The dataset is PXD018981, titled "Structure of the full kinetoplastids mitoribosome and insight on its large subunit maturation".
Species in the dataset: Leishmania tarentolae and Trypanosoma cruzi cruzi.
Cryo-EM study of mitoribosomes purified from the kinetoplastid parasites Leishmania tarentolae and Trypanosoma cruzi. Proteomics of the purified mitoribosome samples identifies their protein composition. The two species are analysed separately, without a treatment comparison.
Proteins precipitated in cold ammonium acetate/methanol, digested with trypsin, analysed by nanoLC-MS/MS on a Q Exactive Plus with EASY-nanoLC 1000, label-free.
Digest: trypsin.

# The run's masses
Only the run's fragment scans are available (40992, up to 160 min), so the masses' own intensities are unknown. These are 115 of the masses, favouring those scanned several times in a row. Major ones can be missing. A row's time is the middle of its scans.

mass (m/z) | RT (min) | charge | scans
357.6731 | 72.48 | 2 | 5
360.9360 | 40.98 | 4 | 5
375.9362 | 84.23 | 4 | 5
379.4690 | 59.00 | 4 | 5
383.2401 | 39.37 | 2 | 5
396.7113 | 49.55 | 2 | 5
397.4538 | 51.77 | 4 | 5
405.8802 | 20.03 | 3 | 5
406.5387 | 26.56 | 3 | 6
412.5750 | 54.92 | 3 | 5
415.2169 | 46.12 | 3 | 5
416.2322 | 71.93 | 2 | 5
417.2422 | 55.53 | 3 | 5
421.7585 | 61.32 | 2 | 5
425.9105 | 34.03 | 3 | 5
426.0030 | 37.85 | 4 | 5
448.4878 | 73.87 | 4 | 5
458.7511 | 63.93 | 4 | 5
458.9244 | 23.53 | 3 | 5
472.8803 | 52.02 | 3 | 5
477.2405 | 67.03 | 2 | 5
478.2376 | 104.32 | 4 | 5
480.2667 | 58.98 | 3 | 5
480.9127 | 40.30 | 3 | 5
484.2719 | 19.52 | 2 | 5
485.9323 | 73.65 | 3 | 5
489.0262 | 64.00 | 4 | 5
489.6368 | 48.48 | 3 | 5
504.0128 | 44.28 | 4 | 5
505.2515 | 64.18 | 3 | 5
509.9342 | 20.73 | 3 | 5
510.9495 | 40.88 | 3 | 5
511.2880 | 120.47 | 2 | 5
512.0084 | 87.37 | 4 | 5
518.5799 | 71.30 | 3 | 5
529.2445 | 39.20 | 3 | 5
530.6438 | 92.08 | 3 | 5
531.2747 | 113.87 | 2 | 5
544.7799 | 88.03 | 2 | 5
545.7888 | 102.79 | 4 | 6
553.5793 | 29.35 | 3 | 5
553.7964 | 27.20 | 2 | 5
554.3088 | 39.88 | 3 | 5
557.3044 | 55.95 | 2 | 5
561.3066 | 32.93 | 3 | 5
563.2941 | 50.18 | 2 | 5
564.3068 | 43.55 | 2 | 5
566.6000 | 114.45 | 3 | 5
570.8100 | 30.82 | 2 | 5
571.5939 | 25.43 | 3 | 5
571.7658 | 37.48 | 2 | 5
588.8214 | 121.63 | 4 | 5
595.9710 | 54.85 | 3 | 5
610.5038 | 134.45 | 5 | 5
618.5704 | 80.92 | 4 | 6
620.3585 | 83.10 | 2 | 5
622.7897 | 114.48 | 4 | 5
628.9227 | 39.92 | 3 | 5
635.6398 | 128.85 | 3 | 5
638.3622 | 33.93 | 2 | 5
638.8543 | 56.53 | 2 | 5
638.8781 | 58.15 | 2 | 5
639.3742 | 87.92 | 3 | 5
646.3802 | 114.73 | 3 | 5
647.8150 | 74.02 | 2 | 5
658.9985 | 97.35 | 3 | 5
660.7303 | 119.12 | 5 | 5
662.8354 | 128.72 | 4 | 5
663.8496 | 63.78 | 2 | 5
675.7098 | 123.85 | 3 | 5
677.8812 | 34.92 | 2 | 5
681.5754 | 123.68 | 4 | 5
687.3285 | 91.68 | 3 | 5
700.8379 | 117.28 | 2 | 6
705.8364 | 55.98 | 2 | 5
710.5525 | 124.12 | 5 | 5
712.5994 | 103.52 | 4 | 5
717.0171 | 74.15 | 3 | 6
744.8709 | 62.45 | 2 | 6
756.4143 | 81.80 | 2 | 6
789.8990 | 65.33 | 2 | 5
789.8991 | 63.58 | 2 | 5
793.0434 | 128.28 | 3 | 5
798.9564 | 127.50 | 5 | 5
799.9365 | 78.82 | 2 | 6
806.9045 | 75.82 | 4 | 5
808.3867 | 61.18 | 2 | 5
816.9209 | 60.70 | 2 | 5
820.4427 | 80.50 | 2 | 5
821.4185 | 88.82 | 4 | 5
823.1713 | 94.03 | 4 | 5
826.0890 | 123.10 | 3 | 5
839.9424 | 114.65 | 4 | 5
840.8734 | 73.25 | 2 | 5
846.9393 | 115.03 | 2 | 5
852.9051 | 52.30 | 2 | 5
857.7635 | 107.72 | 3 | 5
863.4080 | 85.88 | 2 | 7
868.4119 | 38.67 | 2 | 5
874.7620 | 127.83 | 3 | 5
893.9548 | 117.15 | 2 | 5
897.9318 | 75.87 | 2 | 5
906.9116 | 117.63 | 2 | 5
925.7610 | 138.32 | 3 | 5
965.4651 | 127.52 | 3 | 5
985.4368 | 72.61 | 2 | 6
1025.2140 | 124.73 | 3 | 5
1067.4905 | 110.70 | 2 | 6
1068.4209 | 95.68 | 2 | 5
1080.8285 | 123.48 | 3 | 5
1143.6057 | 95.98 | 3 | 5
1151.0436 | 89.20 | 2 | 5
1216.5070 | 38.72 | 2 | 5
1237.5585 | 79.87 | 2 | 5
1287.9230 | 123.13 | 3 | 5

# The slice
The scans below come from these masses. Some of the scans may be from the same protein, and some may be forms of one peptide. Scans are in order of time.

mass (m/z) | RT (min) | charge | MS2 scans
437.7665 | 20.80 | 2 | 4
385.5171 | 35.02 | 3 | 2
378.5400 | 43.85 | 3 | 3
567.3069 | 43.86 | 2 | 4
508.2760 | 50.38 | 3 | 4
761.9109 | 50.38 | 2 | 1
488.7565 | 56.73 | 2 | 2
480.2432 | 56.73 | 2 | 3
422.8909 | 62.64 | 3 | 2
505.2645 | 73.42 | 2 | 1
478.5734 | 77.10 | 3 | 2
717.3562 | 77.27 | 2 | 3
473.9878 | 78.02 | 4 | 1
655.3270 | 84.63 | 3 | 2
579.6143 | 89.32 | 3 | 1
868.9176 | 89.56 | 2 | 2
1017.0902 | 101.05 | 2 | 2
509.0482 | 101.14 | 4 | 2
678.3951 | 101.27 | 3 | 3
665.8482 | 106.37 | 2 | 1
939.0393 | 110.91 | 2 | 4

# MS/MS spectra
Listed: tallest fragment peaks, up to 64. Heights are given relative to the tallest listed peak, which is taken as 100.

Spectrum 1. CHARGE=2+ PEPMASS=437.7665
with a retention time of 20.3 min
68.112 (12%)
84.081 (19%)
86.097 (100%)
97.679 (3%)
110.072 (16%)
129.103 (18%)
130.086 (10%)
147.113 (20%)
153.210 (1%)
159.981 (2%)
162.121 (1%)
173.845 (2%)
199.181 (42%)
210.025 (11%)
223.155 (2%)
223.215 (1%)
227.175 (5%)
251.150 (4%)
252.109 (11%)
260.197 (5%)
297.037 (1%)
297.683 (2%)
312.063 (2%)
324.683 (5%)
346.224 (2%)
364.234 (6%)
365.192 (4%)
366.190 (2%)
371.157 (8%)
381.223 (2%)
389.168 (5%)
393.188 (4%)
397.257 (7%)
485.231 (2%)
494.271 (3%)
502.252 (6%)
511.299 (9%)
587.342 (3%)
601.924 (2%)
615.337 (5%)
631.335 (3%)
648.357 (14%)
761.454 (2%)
Labelled peaks:
147.113 y1 +K
260.197 y2 +L
397.257 y3 +H
511.299 y4 +N
648.357 y5 +H
324.683 y5(2+)
381.223 y6(2+) +I
227.175 b2 +LI
364.234 b3 +H
615.337 b5 +NH
129.103 y1-18
130.086 y1-17
494.271 y4-17
631.335 y5-17
346.224 b3-18
199.181 a2
587.342 a5
223.155 internal IH-28
251.150 internal IH
252.109 internal HN
365.192 internal IHN
389.168 internal HNH
502.252 internal IHNH
84.081 imm. K-17
86.097 imm. L/I
110.072 imm. H
ID: LIHNHLK
How sure: very high
Protein: Uncharacterized protein (LtaPh_0302100, A0A640K950)

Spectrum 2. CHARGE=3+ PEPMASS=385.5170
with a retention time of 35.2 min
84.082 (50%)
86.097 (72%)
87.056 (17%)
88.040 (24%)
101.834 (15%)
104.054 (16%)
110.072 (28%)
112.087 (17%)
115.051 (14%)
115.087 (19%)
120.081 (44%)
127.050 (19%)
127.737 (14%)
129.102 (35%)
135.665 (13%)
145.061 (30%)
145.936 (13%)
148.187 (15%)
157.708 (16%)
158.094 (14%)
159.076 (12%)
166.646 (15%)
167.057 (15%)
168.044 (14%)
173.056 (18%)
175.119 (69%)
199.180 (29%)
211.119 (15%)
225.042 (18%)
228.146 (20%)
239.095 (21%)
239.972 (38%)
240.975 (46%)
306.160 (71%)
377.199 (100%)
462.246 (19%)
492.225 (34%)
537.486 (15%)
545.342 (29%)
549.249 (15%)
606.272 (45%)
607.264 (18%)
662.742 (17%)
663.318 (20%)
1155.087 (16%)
Labelled peaks:
175.119 y1 +R
306.160 y2 +M
377.199 y3 +A
492.225 y4 +D
549.249 y5 +G
606.272 y6 +G
228.146 b2 +AR
462.246 b4 +FS
663.318 b7 +SGG
158.094 y1-17
211.119 b2-17
88.040 imm. D
104.054 imm. M
112.087 imm. R-17
120.081 imm. F
ID: ARFSSGGDAMR
How sure: very high
Protein: Uncharacterized protein (LtaPh_0302100, A0A640K950)

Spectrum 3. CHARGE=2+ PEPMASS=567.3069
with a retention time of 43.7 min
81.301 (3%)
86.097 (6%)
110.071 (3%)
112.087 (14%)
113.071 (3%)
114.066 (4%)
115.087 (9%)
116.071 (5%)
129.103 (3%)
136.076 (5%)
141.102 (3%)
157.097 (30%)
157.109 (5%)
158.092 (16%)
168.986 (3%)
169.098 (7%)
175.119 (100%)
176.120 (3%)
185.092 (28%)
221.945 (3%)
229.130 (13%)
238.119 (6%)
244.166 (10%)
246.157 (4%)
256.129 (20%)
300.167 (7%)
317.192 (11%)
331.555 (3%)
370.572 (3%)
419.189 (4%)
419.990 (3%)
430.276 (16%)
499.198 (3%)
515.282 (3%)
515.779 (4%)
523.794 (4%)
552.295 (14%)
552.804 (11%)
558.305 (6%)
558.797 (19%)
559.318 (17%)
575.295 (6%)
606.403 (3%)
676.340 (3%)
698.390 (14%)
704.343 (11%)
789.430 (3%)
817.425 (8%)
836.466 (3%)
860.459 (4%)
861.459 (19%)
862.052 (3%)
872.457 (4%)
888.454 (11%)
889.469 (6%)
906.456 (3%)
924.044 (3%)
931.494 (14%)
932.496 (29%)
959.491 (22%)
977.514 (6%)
Labelled peaks:
175.119 y1 +R
246.157 y2 +A
317.192 y3 +A
430.276 y4 +I
559.318 y5 +E
523.794 y9(2+)
185.092 b2 +SP
256.129 b3 +A
419.189 b4 +Y
575.295 b5 +R
704.343 b6 +E
817.425 b7 +I
888.454 b8 +A
959.491 b9 +A
157.109 y1-18
158.092 y1-17
229.130 y2-17
300.167 y3-17
698.390 y6-17
860.459 y7-18
861.459 y7-17
931.494 y8-18
932.496 y8-17
515.282 y9-17(2+)
238.119 b3-18
157.097 a2
676.340 a6
789.430 a7
558.305 prec-18(2+)
558.797 prec-17(2+)
141.102 internal PA-28
169.098 internal PA
86.097 imm. L/I
112.087 imm. R-17
136.076 imm. Y
515.779 y9-17(2+)+i
ID: SPAYREIAAR
How sure: very high
Protein: Uncharacterized protein (LtaPh_0302100, A0A640K950)

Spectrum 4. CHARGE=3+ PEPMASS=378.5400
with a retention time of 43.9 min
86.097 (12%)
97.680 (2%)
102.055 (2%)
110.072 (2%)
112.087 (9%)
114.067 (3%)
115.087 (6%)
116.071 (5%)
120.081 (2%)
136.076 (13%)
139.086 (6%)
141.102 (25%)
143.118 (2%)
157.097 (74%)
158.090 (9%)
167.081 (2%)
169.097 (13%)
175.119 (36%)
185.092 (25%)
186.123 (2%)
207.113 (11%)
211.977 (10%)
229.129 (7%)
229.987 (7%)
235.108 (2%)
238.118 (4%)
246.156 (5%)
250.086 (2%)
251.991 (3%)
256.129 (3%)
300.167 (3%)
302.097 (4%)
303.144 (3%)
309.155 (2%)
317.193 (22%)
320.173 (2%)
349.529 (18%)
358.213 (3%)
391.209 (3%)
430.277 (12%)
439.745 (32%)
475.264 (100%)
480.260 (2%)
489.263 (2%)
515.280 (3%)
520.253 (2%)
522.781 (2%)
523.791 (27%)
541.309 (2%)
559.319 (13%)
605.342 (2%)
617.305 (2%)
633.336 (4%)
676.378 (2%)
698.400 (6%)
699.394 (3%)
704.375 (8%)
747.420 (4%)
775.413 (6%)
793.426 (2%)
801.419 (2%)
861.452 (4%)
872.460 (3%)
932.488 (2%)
The same neutral mass as scan 3, in a different charge state and at about the same time. Shared peaks include that scan's b2, b3, y1, y2, y3, y4, y5 and y9(2+).
Labelled peaks:
175.119 y1 +R
246.156 y2 +A
317.193 y3 +A
430.277 y4 +I
559.319 y5 +E
358.213 y6(2+) +R
439.745 y7(2+) +Y
475.264 y8(2+) +A
523.791 y9(2+) +P
349.529 y9(3+)
185.092 b2 +SP
256.129 b3 +A
158.090 y1-17
229.129 y2-17
300.167 y3-17
541.309 y5-18
698.400 y6-17
861.452 y7-17
932.488 y8-17
515.280 y9-17(2+)
167.081 b2-18
238.118 b3-18
157.097 a2
141.102 internal PA-28
169.097 internal PA
207.113 internal AY-28
235.108 internal AY
320.173 internal YR
391.209 internal AYR
520.253 internal AYRE
617.305 internal PAYRE
86.097 imm. L/I
102.055 imm. E
112.087 imm. R-17
136.076 imm. Y
ID: SPAYREIAAR
How sure: very high
Protein: Uncharacterized protein (LtaPh_0302100, A0A640K950)

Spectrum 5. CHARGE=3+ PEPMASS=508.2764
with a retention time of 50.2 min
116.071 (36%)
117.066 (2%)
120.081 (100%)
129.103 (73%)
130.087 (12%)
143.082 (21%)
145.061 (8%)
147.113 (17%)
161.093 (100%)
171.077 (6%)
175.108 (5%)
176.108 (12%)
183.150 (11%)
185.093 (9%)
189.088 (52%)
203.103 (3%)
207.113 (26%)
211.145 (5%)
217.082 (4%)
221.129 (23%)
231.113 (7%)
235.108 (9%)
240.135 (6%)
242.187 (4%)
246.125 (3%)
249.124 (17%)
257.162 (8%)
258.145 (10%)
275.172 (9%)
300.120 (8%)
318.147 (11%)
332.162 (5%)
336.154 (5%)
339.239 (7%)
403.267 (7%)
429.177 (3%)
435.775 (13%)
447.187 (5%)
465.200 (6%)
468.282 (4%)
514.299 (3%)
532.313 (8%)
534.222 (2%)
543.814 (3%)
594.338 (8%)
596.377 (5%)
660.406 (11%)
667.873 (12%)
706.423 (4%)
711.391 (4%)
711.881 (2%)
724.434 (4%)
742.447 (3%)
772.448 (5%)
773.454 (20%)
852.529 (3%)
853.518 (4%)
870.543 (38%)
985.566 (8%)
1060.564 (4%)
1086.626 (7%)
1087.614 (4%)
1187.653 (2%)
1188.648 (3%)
Labelled peaks:
147.113 y1 +K
275.172 y2 +Q
403.267 y3 +K
532.313 y4 +E
660.406 y5 +K
870.543 y7 +PL
435.775 y7(2+)
985.566 y8 +D
1086.626 y9 +T
543.814 y9(2+)
594.338 y10(2+) +T
667.873 y11(2+) +F
711.391 y12(2+) +S
189.088 b2 +TS
336.154 b3 +F
129.103 y1-18
130.087 y1-17
257.162 y2-18
258.145 y2-17
514.299 y4-18
852.529 y7-18
853.518 y7-17
171.077 b2-18
318.147 b3-18
161.093 a2
175.108 internal TT-28
183.150 internal PL-28
185.093 internal TT-18
203.103 internal TT
207.113 internal SF-28
211.145 internal PL
217.082 internal TD
221.129 internal FT-28
231.113 internal FT-18
235.108 internal SF
242.187 internal LK
249.124 internal FT
339.239 internal PLK
465.200 internal FTTD
468.282 internal PLKE
596.377 internal PLKEK
724.434 internal PLKEKQ
120.081 imm. F
ID: TSFTTDPLKEKQK
How sure: very high
Protein: Uncharacterized protein (LtaPh_0302100, A0A640K950)

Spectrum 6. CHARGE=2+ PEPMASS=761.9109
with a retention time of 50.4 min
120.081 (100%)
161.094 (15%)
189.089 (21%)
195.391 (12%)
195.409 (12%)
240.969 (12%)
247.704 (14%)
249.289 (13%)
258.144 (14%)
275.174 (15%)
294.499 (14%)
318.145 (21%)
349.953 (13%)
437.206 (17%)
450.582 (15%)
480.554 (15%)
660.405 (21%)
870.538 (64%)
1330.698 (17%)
Same neutral mass as scan 5, at another charge and at about the same time. Recurring here: that scan's b2, y2, y5 and y7.
Labelled peaks:
275.174 y2 +QK
660.405 y5 +KEK
870.538 y7 +PL
189.089 b2 +TS
437.206 b4 +FT
258.144 y2-17
318.145 b3-18
161.094 a2
120.081 imm. F
ID: TSFTTDPLKEKQK
How sure: high
Protein: Uncharacterized protein (LtaPh_0302100, A0A640K950)

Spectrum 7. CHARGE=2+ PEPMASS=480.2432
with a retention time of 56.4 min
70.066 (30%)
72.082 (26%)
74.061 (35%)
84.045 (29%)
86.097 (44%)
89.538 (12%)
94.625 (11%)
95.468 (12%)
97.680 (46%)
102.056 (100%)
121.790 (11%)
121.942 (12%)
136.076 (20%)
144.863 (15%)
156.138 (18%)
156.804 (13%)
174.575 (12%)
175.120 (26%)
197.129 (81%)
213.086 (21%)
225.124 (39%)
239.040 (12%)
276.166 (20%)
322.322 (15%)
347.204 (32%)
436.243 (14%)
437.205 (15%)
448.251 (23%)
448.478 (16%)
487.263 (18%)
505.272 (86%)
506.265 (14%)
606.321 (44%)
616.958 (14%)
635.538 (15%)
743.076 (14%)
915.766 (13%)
Labelled peaks:
175.120 y1 +R
276.166 y2 +T
347.204 y3 +A
448.251 y4 +T
505.272 y5 +G
606.321 y6 +T
225.124 b2 +[Gln->pyro-Glu]-QL
487.263 y5-18
437.205 b4-18
84.045 a1
197.129 a2
74.061 imm. T
86.097 imm. L/I
102.056 imm. E
ID: [Gln->pyro-Glu]-QLETGTATR
How sure: very high
Protein: Uncharacterized protein (LtaPh_0302100, A0A640K950)

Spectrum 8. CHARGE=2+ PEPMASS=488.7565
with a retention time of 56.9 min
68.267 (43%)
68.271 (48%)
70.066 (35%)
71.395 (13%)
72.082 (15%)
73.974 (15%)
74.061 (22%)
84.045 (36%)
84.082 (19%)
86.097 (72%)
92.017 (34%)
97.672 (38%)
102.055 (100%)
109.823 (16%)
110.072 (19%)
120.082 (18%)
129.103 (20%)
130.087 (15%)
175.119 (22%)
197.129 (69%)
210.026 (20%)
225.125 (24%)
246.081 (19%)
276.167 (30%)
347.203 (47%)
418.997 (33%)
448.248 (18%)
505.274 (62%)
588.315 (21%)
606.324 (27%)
Compared with scan 7, the neutral mass is about 17.03 Da heavier. Recurring here: scan 7's y1, y2, y3, y4, y5 and y6.
Labelled peaks:
175.119 y1 +R
276.167 y2 +T
347.203 y3 +A
448.248 y4 +T
505.274 y5 +G
606.324 y6 +T
588.315 y6-18
225.125 b2-17
74.061 imm. T
84.045 imm. E-18
86.097 imm. L/I
102.055 imm. E
ID: QLETGTATR
How sure: very high
Protein: Uncharacterized protein (LtaPh_0302100, A0A640K950)

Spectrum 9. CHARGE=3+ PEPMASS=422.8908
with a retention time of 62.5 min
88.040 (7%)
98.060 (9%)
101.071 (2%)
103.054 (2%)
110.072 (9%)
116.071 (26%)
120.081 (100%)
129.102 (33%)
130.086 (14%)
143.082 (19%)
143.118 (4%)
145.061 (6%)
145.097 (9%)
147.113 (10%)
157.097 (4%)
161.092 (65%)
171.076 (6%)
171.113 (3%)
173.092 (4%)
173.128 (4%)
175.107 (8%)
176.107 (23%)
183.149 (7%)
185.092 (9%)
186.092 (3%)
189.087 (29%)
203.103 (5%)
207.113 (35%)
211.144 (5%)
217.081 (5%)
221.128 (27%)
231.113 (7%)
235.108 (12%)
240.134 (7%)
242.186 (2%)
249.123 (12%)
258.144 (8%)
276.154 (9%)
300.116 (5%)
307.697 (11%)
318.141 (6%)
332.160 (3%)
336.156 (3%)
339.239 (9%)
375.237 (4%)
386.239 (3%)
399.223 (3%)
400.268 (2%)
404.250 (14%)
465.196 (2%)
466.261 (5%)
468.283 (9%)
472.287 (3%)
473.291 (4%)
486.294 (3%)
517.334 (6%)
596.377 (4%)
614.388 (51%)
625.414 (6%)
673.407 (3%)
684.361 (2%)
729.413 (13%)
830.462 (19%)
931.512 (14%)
Relative to scan 6, the neutral mass is about 256.16 Da lighter. The peaks in common include scan 6's b2. Moved by the same mass: that scan's y5 to 404.250 (y3 here), y7 to 614.388 (y5 here).
Labelled peaks:
147.113 y1 +K
276.154 y2 +E
404.250 y3 +K
517.334 y4 +L
614.388 y5 +P
307.697 y5(2+)
729.413 y6 +D
830.462 y7 +T
931.512 y8 +T
466.261 y8(2+)
189.087 b2 +TS
336.156 b3 +F
129.102 y1-18
130.086 y1-17
258.144 y2-18
386.239 y3-18
596.377 y5-18
171.076 b2-18
318.141 b3-18
161.092 a2
175.107 internal TT-28
183.149 internal PL-28
185.092 internal TT-18
203.103 internal TT
207.113 internal SF-28
211.144 internal PL
217.081 internal TD
221.128 internal FT-28
231.113 internal FT-18
235.108 internal SF
242.186 internal LK
249.123 internal FT
339.239 internal PLK
465.196 internal FTTD
468.283 internal PLKE
88.040 imm. D
120.081 imm. F
ID: TSFTTDPLKEK
How sure: very high
Protein: Uncharacterized protein (LtaPh_0302100, A0A640K950)

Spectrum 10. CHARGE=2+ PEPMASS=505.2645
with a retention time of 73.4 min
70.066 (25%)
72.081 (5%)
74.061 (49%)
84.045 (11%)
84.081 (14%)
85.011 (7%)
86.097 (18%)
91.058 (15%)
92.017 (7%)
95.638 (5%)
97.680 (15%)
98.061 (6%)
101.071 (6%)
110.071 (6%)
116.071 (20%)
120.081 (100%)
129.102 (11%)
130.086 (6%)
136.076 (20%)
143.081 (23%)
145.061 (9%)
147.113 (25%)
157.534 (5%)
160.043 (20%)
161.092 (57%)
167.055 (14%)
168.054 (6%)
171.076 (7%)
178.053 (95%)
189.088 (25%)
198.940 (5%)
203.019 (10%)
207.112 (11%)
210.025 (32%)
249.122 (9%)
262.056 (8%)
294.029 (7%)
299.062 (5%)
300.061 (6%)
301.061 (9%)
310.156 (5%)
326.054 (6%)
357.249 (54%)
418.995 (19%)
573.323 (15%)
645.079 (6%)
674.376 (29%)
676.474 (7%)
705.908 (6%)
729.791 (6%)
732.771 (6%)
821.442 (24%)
Against scan 9, the neutral mass is about 257.14 Da lighter. Shared peaks include that scan's b2 and y1. Shifted by that mass: that scan's y5 to 357.249 (y3 here), y7 to 573.323 (y5 here), y8 to 674.376 (y6 here).
Labelled peaks:
147.113 y1 +K
357.249 y3 +PL
573.323 y5 +TD
674.376 y6 +T
821.442 y7 +F
189.088 b2 +TS
129.102 y1-18
130.086 y1-17
171.076 b2-18
74.061 a1
161.092 a2
249.122 internal FT
70.066 imm. P
84.081 imm. K-17
86.097 imm. L/I
120.081 imm. F
ID: TSFTTDPLK
How sure: very high
Protein: Uncharacterized protein (LtaPh_0302100, A0A640K950)

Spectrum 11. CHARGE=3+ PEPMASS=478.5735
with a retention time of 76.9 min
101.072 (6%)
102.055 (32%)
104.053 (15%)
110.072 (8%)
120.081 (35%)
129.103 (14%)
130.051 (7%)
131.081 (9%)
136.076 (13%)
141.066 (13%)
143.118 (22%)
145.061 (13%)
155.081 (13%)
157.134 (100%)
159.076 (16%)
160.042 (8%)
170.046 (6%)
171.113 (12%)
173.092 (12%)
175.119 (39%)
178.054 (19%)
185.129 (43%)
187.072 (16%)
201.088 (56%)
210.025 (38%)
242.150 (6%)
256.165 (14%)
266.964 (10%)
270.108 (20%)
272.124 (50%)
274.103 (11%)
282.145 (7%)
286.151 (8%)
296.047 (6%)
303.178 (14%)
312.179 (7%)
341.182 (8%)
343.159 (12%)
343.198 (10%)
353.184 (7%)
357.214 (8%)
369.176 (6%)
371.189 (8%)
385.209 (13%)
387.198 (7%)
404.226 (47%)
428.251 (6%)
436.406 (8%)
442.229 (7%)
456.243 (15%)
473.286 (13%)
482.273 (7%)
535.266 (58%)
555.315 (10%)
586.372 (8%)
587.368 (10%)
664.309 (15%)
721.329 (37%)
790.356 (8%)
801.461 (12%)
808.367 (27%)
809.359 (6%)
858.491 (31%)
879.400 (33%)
Labelled peaks:
175.119 y1 +R
303.178 y2 +Q
404.226 y3 +T
535.266 y4 +M
664.309 y5 +E
721.329 y6 +G
808.367 y7 +S
879.400 y8 +A
185.129 b2 +AL
256.165 b3 +A
385.209 b4 +E
456.243 b5 +A
555.315 b6 +V
286.151 y2-17
387.198 y3-17
790.356 y7-18
157.134 a2
357.214 a4
428.251 a5
131.081 internal AS-28
141.066 internal AS-18
143.118 internal AV-28
145.061 internal SG
159.076 internal AS
171.113 internal AV
173.092 internal AE-28
187.072 internal GE
201.088 internal AE
242.150 internal AVA
272.124 internal AEA
274.103 internal SGE
101.072 imm. Q
102.055 imm. E
104.053 imm. M
ID: ALAEAVASGEMTQR
How sure: very high
Protein: Uncharacterized protein (LtaPh_0302100, A0A640K950)

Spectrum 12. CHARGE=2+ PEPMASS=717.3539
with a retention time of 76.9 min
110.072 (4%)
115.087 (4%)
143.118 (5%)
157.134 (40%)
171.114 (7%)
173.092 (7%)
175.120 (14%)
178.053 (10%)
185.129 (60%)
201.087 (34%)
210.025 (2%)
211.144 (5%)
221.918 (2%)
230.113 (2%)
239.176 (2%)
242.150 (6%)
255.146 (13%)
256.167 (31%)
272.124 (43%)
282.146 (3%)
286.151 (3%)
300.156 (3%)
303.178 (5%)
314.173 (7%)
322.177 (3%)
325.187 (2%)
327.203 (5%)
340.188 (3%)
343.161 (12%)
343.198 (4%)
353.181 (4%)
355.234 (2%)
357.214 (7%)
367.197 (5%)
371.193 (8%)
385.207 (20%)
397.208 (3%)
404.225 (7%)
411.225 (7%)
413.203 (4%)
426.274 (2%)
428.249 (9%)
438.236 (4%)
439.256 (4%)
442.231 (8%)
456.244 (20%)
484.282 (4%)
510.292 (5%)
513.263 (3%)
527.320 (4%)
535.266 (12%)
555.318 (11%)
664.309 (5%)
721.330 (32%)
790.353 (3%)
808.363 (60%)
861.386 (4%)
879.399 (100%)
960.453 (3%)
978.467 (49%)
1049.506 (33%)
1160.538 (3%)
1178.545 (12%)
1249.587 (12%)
Same neutral mass as scan 11, in a different charge state and at about the same time. The peaks in common include scan 11's y1, y2, y3, y4, y5, y6, y7 and y8.
Labelled peaks:
175.120 y1 +R
303.178 y2 +Q
404.225 y3 +T
535.266 y4 +M
664.309 y5 +E
721.330 y6 +G
808.363 y7 +S
879.399 y8 +A
978.467 y9 +V
1049.506 y10 +A
1178.545 y11 +E
1249.587 y12 +A
185.129 b2 +AL
256.167 b3 +A
385.207 b4 +E
456.244 b5 +A
555.318 b6 +V
286.151 y2-17
790.353 y7-18
861.386 y8-18
960.453 y9-18
1160.538 y11-18
367.197 b4-18
438.236 b5-18
157.134 a2
357.214 a4
428.249 a5
527.320 a6
143.118 internal AV-28
171.114 internal AV
173.092 internal AE-28
201.087 internal AE
230.113 internal TQ
242.150 internal AVA
272.124 internal AEA
282.146 internal EAV-18
300.156 internal EAV
314.173 internal LAE
371.193 internal AEAV
ID: ALAEAVASGEMTQR
How sure: very high
Protein: Uncharacterized protein (LtaPh_0302100, A0A640K950)

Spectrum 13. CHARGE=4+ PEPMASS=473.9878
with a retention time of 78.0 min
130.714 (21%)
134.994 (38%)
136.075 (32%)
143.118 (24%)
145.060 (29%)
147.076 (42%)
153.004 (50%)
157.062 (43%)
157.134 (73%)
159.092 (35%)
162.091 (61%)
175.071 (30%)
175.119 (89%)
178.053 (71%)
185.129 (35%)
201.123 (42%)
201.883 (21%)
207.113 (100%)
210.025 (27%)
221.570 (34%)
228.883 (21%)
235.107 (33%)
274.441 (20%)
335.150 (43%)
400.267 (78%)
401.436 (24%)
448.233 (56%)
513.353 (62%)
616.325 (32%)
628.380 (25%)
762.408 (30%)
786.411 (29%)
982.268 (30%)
Labelled peaks:
175.119 y1 +R
400.267 y3 +PK
513.353 y4 +I
628.380 y5 +D
786.411 y14(2+)
235.107 b2 +FS
207.113 a2
ID: FSSGGDAMREVQDIPKR
How sure: high
Protein: Uncharacterized protein (LtaPh_0302100, A0A640K950)

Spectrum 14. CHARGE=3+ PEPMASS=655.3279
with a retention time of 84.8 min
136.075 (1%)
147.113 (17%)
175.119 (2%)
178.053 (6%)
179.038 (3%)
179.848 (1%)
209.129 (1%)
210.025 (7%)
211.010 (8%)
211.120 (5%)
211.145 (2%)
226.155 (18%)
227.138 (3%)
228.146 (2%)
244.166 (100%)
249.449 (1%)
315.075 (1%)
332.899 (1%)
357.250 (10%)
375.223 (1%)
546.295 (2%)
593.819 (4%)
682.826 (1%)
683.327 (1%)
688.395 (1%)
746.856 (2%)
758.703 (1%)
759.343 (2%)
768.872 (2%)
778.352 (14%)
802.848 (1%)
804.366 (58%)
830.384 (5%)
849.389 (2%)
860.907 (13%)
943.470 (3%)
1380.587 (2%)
Labelled peaks:
147.113 y1 +K
244.166 y2 +P
357.250 y3 +I
593.819 y10(2+)
228.146 b2 +AR
778.352 b8
849.389 b9 +A
682.826 b13(2+)
746.856 b14(2+) +Q
804.366 b15(2+) +D
860.907 b16(2+) +I
226.155 y2-18
227.138 y2-17
211.120 b2-17
211.145 internal IP
683.327 b13(2+)+i
ID: ARFSSGGDAMREVQDIPK
How sure: high
Protein: Uncharacterized protein (LtaPh_0302100, A0A640K950)

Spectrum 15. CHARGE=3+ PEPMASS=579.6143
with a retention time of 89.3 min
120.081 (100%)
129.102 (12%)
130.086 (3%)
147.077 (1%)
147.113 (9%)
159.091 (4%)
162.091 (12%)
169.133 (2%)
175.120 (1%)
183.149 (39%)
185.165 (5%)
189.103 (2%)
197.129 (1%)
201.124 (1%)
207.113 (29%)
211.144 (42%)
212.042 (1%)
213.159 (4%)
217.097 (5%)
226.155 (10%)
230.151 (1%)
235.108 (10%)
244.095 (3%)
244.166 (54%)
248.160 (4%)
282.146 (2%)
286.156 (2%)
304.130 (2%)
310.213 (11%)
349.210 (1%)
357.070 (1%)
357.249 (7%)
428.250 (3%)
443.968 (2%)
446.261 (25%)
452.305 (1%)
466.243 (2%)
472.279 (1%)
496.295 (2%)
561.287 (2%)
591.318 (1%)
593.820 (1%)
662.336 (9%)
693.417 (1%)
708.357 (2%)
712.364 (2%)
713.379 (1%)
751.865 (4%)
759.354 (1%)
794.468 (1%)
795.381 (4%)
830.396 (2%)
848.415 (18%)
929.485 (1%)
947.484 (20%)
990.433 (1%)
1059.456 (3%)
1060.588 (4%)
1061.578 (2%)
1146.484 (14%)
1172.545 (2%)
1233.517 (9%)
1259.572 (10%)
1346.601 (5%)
Relative to scan 13, the neutral mass is about 156.10 Da lighter. Recurring here: that scan's b2. Moved by the same mass, divided by the ion's charge: scan 13's y3 to 244.166 (y2 here), y4 to 357.249 (y3 here), y5 to 472.279 (y4 here), y14(2+) to 708.357 (y13(2+) here).
Labelled peaks:
147.113 y1 +K
244.166 y2 +P
357.249 y3 +I
472.279 y4 +D
593.820 y10(2+)
708.357 y13(2+) +GGD
751.865 y14(2+) +S
795.381 y15(2+) +S
235.108 b2 +FS
129.102 y1-18
130.086 y1-17
226.155 y2-18
217.097 b2-18
304.130 b3-18
207.113 a2
183.149 internal IP-28
211.144 internal IP
244.095 internal QD
120.081 imm. F
ID: FSSGGDAMREVQDIPK
How sure: very high
Protein: Uncharacterized protein (LtaPh_0302100, A0A640K950)

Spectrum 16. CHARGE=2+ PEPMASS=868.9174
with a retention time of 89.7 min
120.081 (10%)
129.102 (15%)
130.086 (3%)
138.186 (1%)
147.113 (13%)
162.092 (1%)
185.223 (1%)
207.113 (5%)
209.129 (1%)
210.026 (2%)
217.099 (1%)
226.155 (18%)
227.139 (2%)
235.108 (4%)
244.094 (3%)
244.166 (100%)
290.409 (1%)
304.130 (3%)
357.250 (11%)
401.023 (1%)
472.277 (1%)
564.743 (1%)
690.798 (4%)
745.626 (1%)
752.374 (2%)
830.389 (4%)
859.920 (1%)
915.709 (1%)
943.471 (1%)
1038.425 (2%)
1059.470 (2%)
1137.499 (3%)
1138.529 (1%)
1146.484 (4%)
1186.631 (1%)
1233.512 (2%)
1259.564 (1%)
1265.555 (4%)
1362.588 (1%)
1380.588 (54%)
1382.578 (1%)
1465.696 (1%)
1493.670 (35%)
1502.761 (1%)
The same neutral mass as scan 15, at another charge and at about the same time. Shared peaks include that scan's b2, y1, y2, y3 and y4.
Labelled peaks:
147.113 y1 +K
244.166 y2 +P
357.250 y3 +I
472.277 y4 +D
1186.631 y10
235.108 b2 +FS
1038.425 b10
1137.499 b11 +V
1265.555 b12 +Q
1380.588 b13 +D
690.798 b13(2+)
1493.670 b14 +I
129.102 y1-18
130.086 y1-17
226.155 y2-18
227.139 y2-17
217.099 b2-18
304.130 b3-18
1362.588 b13-18
207.113 a2
859.920 prec-18(2+)
244.094 internal QD
120.081 imm. F
ID: FSSGGDAMREVQDIPK
How sure: very high
Protein: Uncharacterized protein (LtaPh_0302100, A0A640K950)

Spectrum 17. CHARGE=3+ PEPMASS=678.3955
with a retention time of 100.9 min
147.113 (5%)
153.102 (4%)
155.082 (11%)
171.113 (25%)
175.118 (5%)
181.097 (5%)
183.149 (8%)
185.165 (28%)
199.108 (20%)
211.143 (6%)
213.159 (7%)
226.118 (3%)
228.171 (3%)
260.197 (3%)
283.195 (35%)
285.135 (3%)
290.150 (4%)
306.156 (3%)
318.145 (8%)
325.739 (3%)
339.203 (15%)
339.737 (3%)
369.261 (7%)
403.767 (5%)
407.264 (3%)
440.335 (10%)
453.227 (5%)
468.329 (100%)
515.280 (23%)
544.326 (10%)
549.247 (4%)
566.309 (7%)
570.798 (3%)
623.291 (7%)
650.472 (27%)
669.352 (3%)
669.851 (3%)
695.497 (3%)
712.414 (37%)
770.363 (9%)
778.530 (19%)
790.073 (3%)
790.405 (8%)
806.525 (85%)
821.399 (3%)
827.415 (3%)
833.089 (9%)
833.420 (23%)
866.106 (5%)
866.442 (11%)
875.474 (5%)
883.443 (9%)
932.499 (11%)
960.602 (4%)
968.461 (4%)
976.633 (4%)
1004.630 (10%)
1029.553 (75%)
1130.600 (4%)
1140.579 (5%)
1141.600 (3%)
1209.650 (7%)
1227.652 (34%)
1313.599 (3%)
Labelled peaks:
147.113 y1 +K
260.197 y2 +I
407.264 y3 +F
544.326 y4 +H
712.414 y6 +PA
875.474 y7 +Y
932.499 y8 +G
1029.553 y9 +P
515.280 y9(2+)
1130.600 y10 +T
1227.652 y11 +P
369.261 b3 +RVI
468.329 b4 +V
283.195 b5(2+) +P
339.737 b6(2+) +I
806.525 b7 +Q
403.767 b7(2+)
1004.630 b9 +PT
1209.650 y11-18
669.352 y12-18(2+)
669.851 y12-17(2+)
440.335 a4
778.530 a7
976.633 a9
155.082 internal PG
171.113 internal PT-28
181.097 internal PT-18
183.149 internal PI-28
185.165 internal VI-28
199.108 internal PT
211.143 internal PI
213.159 internal VI
226.118 internal QP
285.135 internal HF
306.156 internal PAH
318.145 internal PGY
339.203 internal PIQ
453.227 internal PAHF
566.309 internal PAHFI
623.291 internal PGYPAH
ID: RVIVPIQPTPGYPAHFIK
How sure: very high
Protein: Uncharacterized protein (LtaPh_0302100, A0A640K950)

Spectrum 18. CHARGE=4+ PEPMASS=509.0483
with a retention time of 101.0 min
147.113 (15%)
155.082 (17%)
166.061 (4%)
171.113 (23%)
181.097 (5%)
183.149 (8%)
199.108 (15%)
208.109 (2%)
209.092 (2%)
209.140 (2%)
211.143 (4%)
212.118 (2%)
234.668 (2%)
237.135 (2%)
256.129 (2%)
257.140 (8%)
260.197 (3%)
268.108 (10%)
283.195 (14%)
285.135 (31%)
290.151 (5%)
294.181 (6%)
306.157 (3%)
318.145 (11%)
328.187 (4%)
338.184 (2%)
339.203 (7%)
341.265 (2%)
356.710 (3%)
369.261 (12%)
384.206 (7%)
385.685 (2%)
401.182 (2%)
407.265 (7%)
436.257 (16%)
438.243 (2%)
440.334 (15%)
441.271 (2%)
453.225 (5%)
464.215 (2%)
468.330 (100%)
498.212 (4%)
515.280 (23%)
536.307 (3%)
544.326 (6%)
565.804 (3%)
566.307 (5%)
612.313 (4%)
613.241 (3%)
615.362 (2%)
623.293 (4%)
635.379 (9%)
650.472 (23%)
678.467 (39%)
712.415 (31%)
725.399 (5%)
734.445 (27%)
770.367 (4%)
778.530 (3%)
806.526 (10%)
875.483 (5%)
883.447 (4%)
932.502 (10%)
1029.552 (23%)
Same neutral mass as scan 17, in a different charge state and at about the same time. Shared peaks include scan 17's y2, y3, y4, y6, y7, y8, y9 and y9(2+).
Labelled peaks:
147.113 y1 +K
260.197 y2 +I
407.265 y3 +F
544.326 y4 +H
615.362 y5 +A
712.415 y6 +P
356.710 y6(2+)
875.483 y7 +Y
438.243 y7(2+)
932.502 y8 +G
1029.552 y9 +P
515.280 y9(2+)
565.804 y10(2+) +T
369.261 b3 +RVI
468.330 b4 +V
234.668 b4(2+)
283.195 b5(2+) +P
678.467 b6 +I
806.526 b7 +Q
341.265 a3
440.334 a4
650.472 a6
778.530 a7
155.082 internal PG
171.113 internal PT-28
181.097 internal PT-18
183.149 internal PI-28
199.108 internal PT
211.143 internal PI
256.129 internal TPG
306.157 internal PAH
318.145 internal PGY
339.203 internal PIQ
436.257 internal PIQP
453.225 internal PAHF
566.307 internal PAHFI
623.293 internal PGYPAH
ID: RVIVPIQPTPGYPAHFIK
How sure: very high
Protein: Uncharacterized protein (LtaPh_0302100, A0A640K950)
Looks chimeric with: FHVVELFK, charge 2, m/z 509.79; its peaks: b2 285.135, y2 294.181, b3 384.206, y4 536.307, b5 612.313, y5 635.379, b6 725.399, y6 734.445

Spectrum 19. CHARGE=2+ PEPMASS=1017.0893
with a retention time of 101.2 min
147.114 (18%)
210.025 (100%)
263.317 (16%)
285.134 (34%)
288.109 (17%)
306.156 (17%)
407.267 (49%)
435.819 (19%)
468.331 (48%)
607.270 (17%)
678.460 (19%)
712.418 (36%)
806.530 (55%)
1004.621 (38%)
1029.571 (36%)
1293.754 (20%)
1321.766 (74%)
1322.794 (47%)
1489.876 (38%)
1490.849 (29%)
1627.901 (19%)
The same neutral mass as scan 18, in a different charge state and at about the same time. Shared peaks include scan 18's b4, b6, b7, y1, y3 and y6.
Labelled peaks:
147.114 y1 +K
407.267 y3 +FI
712.418 y6 +PAH
468.331 b4
678.460 b6 +PI
806.530 b7 +Q
1004.621 b9 +PT
1321.766 b12 +PGY
1489.876 b14 +PA
285.134 internal HF
306.156 internal PAH
ID: RVIVPIQPTPGYPAHFIK
How sure: high
Protein: Uncharacterized protein (LtaPh_0302100, A0A640K950)

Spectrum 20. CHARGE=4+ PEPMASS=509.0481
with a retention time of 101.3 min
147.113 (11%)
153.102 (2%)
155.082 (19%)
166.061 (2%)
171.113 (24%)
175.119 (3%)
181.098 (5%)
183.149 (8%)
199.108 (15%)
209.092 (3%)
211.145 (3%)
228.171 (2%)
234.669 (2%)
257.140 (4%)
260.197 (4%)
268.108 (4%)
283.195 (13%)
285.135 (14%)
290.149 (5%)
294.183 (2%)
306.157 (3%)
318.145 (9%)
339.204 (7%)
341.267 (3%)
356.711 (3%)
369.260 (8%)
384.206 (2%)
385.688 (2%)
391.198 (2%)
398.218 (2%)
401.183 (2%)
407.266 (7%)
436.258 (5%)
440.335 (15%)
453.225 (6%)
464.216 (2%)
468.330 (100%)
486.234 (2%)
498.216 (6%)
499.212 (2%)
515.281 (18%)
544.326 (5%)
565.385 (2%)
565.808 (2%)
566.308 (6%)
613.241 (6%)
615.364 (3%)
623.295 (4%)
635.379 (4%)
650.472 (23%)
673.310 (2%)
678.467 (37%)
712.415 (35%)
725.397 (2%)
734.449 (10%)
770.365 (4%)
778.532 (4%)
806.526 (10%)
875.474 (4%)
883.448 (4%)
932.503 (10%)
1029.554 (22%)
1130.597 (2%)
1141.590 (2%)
Same neutral mass as scan 19, at another charge and at about the same time. The peaks in common include that scan's b4, b6, b7, y1, y3 and y6.
Labelled peaks:
147.113 y1 +K
260.197 y2 +I
407.266 y3 +F
544.326 y4 +H
615.364 y5 +A
712.415 y6 +P
356.711 y6(2+)
875.474 y7 +Y
932.503 y8 +G
1029.554 y9 +P
515.281 y9(2+)
1130.597 y10 +T
565.808 y10(2+)
369.260 b3 +RVI
468.330 b4 +V
234.669 b4(2+)
565.385 b5 +P
283.195 b5(2+)
678.467 b6 +I
806.526 b7 +Q
341.267 a3
440.335 a4
650.472 a6
778.532 a7
155.082 internal PG
171.113 internal PT-28
181.098 internal PT-18
183.149 internal PI-28
199.108 internal PT
211.145 internal PI
306.157 internal PAH
318.145 internal PGY
339.204 internal PIQ
398.218 internal HFI
436.258 internal PIQP
453.225 internal PAHF
486.234 internal PGYPA
566.308 internal PAHFI
623.295 internal PGYPAH
ID: RVIVPIQPTPGYPAHFIK
How sure: very high
Protein: Uncharacterized protein (LtaPh_0302100, A0A640K950)
Looks chimeric with: FHVVELFK, charge 2, m/z 509.79; its peaks: b2 285.135, y2 294.183, b3 384.206, y5 635.379, b6 725.397, y6 734.449

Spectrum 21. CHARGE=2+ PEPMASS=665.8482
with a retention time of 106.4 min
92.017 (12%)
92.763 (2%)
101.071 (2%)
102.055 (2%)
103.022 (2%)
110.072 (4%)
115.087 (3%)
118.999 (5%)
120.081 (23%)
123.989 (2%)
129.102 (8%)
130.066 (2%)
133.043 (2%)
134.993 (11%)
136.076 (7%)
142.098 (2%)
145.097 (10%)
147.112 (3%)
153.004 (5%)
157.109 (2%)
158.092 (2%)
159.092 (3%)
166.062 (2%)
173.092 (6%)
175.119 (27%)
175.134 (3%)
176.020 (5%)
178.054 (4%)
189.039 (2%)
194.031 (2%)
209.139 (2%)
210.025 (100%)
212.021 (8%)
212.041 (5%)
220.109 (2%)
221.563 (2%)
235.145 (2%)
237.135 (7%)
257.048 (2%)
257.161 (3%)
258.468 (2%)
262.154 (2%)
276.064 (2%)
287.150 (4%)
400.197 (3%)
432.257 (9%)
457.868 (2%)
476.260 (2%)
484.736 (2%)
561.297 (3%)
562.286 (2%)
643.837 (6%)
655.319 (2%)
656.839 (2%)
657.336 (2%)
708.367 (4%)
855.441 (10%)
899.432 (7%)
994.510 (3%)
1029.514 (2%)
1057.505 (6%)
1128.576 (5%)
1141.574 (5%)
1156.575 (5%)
Labelled peaks:
175.119 y1 +R
432.257 y4 +SAV
561.297 y5 +E
708.367 y6 +F
855.441 y7 +F
173.092 b2 +TA
476.260 b4 +FR
899.432 b7 +FFE
1057.505 b9 +SA
1156.575 b10 +V
157.109 y1-18
158.092 y1-17
257.161 y2-17
994.510 y8-17
1141.574 y9-17
484.736 b8-18(2+)
145.097 a2
1029.514 a9
1128.576 a10
656.839 prec-18(2+)
657.336 prec-17(2+)
102.055 imm. E
120.081 imm. F
ID: TAFRFFESAVR
How sure: very high
Protein: Uncharacterized protein (LtaPh_0302100, A0A640K950)

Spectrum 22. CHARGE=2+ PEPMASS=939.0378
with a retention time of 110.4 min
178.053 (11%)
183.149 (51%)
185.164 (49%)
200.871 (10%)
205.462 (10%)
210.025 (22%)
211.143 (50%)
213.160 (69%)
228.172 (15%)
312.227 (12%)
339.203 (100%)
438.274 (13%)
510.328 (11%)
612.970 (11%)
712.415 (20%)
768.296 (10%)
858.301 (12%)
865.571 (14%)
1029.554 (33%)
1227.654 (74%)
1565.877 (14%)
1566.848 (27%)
Relative to scan 20, this peptide measures about 156.10 Da lighter. Recurring here: that scan's y6 and y9. Shifted by that mass: scan 20's b3 to 213.160 (b2 here), b4 to 312.227 (b3 here).
Labelled peaks:
712.415 y6
1029.554 y9 +PGY
1227.654 y11 +PT
213.160 b2 +VI
312.227 b3 +V
185.164 a2
183.149 internal PI-28
211.143 internal PI
339.203 internal PIQ
438.274 internal VPIQ
ID: VIVPIQPTPGYPAHFIK
How sure: high
Protein: Uncharacterized protein (LtaPh_0302100, A0A640K950)

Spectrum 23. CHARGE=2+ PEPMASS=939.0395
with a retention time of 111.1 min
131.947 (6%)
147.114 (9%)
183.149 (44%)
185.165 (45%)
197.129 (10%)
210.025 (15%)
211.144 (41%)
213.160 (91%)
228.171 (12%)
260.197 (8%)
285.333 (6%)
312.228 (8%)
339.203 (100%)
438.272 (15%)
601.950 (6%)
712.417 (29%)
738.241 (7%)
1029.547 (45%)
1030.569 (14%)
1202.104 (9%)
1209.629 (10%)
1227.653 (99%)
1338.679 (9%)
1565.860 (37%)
The same precursor as scan 22. Shared peaks include scan 22's b2, b3, y6, y9 and y11.
Labelled peaks:
147.114 y1 +K
260.197 y2 +I
712.417 y6
1029.547 y9 +PGY
1227.653 y11 +PT
1565.860 y14 +PIQ
213.160 b2 +VI
312.228 b3 +V
1209.629 y11-18
1338.679 y12-17
185.165 a2
183.149 internal PI-28
197.129 internal VP
211.144 internal PI
339.203 internal PIQ
438.272 internal VPIQ
ID: VIVPIQPTPGYPAHFIK
How sure: high
Protein: Uncharacterized protein (LtaPh_0302100, A0A640K950)

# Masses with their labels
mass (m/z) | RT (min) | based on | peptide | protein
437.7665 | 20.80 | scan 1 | LIHNHLK | Uncharacterized protein (A0A640K950)
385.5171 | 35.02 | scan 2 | ARFSSGGDAMR | Uncharacterized protein (A0A640K950)
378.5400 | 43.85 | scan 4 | SPAYREIAAR | Uncharacterized protein (A0A640K950)
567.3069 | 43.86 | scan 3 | SPAYREIAAR | Uncharacterized protein (A0A640K950)
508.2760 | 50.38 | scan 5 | TSFTTDPLKEKQK | Uncharacterized protein (A0A640K950)
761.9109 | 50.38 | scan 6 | TSFTTDPLKEKQK | Uncharacterized protein (A0A640K950)
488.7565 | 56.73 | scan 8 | QLETGTATR | Uncharacterized protein (A0A640K950)
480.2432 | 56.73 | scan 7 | [Gln->pyro-Glu]-QLETGTATR | Uncharacterized protein (A0A640K950)
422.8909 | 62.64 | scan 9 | TSFTTDPLKEK | Uncharacterized protein (A0A640K950)
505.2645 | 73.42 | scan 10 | TSFTTDPLK | Uncharacterized protein (A0A640K950)
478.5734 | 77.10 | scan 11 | ALAEAVASGEMTQR | Uncharacterized protein (A0A640K950)
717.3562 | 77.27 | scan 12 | ALAEAVASGEMTQR | Uncharacterized protein (A0A640K950)
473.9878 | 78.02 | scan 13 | FSSGGDAMREVQDIPKR | Uncharacterized protein (A0A640K950)
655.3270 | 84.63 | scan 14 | ARFSSGGDAMREVQDIPK | Uncharacterized protein (A0A640K950)
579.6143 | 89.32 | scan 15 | FSSGGDAMREVQDIPK | Uncharacterized protein (A0A640K950)
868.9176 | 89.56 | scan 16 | FSSGGDAMREVQDIPK | Uncharacterized protein (A0A640K950)
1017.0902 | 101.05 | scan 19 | RVIVPIQPTPGYPAHFIK | Uncharacterized protein (A0A640K950)
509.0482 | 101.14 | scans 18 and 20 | RVIVPIQPTPGYPAHFIK | Uncharacterized protein (A0A640K950)
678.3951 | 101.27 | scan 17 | RVIVPIQPTPGYPAHFIK | Uncharacterized protein (A0A640K950)
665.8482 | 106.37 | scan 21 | TAFRFFESAVR | Uncharacterized protein (A0A640K950)
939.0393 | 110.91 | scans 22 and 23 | VIVPIQPTPGYPAHFIK | Uncharacterized protein (A0A640K950)

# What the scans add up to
- Scans 1, 2, 3, 4, 5, 6, 7, 8, 9, 10, 11, 12, 13, 14, 15, 16, 17, 18, 19, 20, 21, 22 and 23: 14 peptides of Uncharacterized protein (LtaPh_0302100, A0A640K950). These scans cover residues 197-246 and 319-369 of its 486 residues.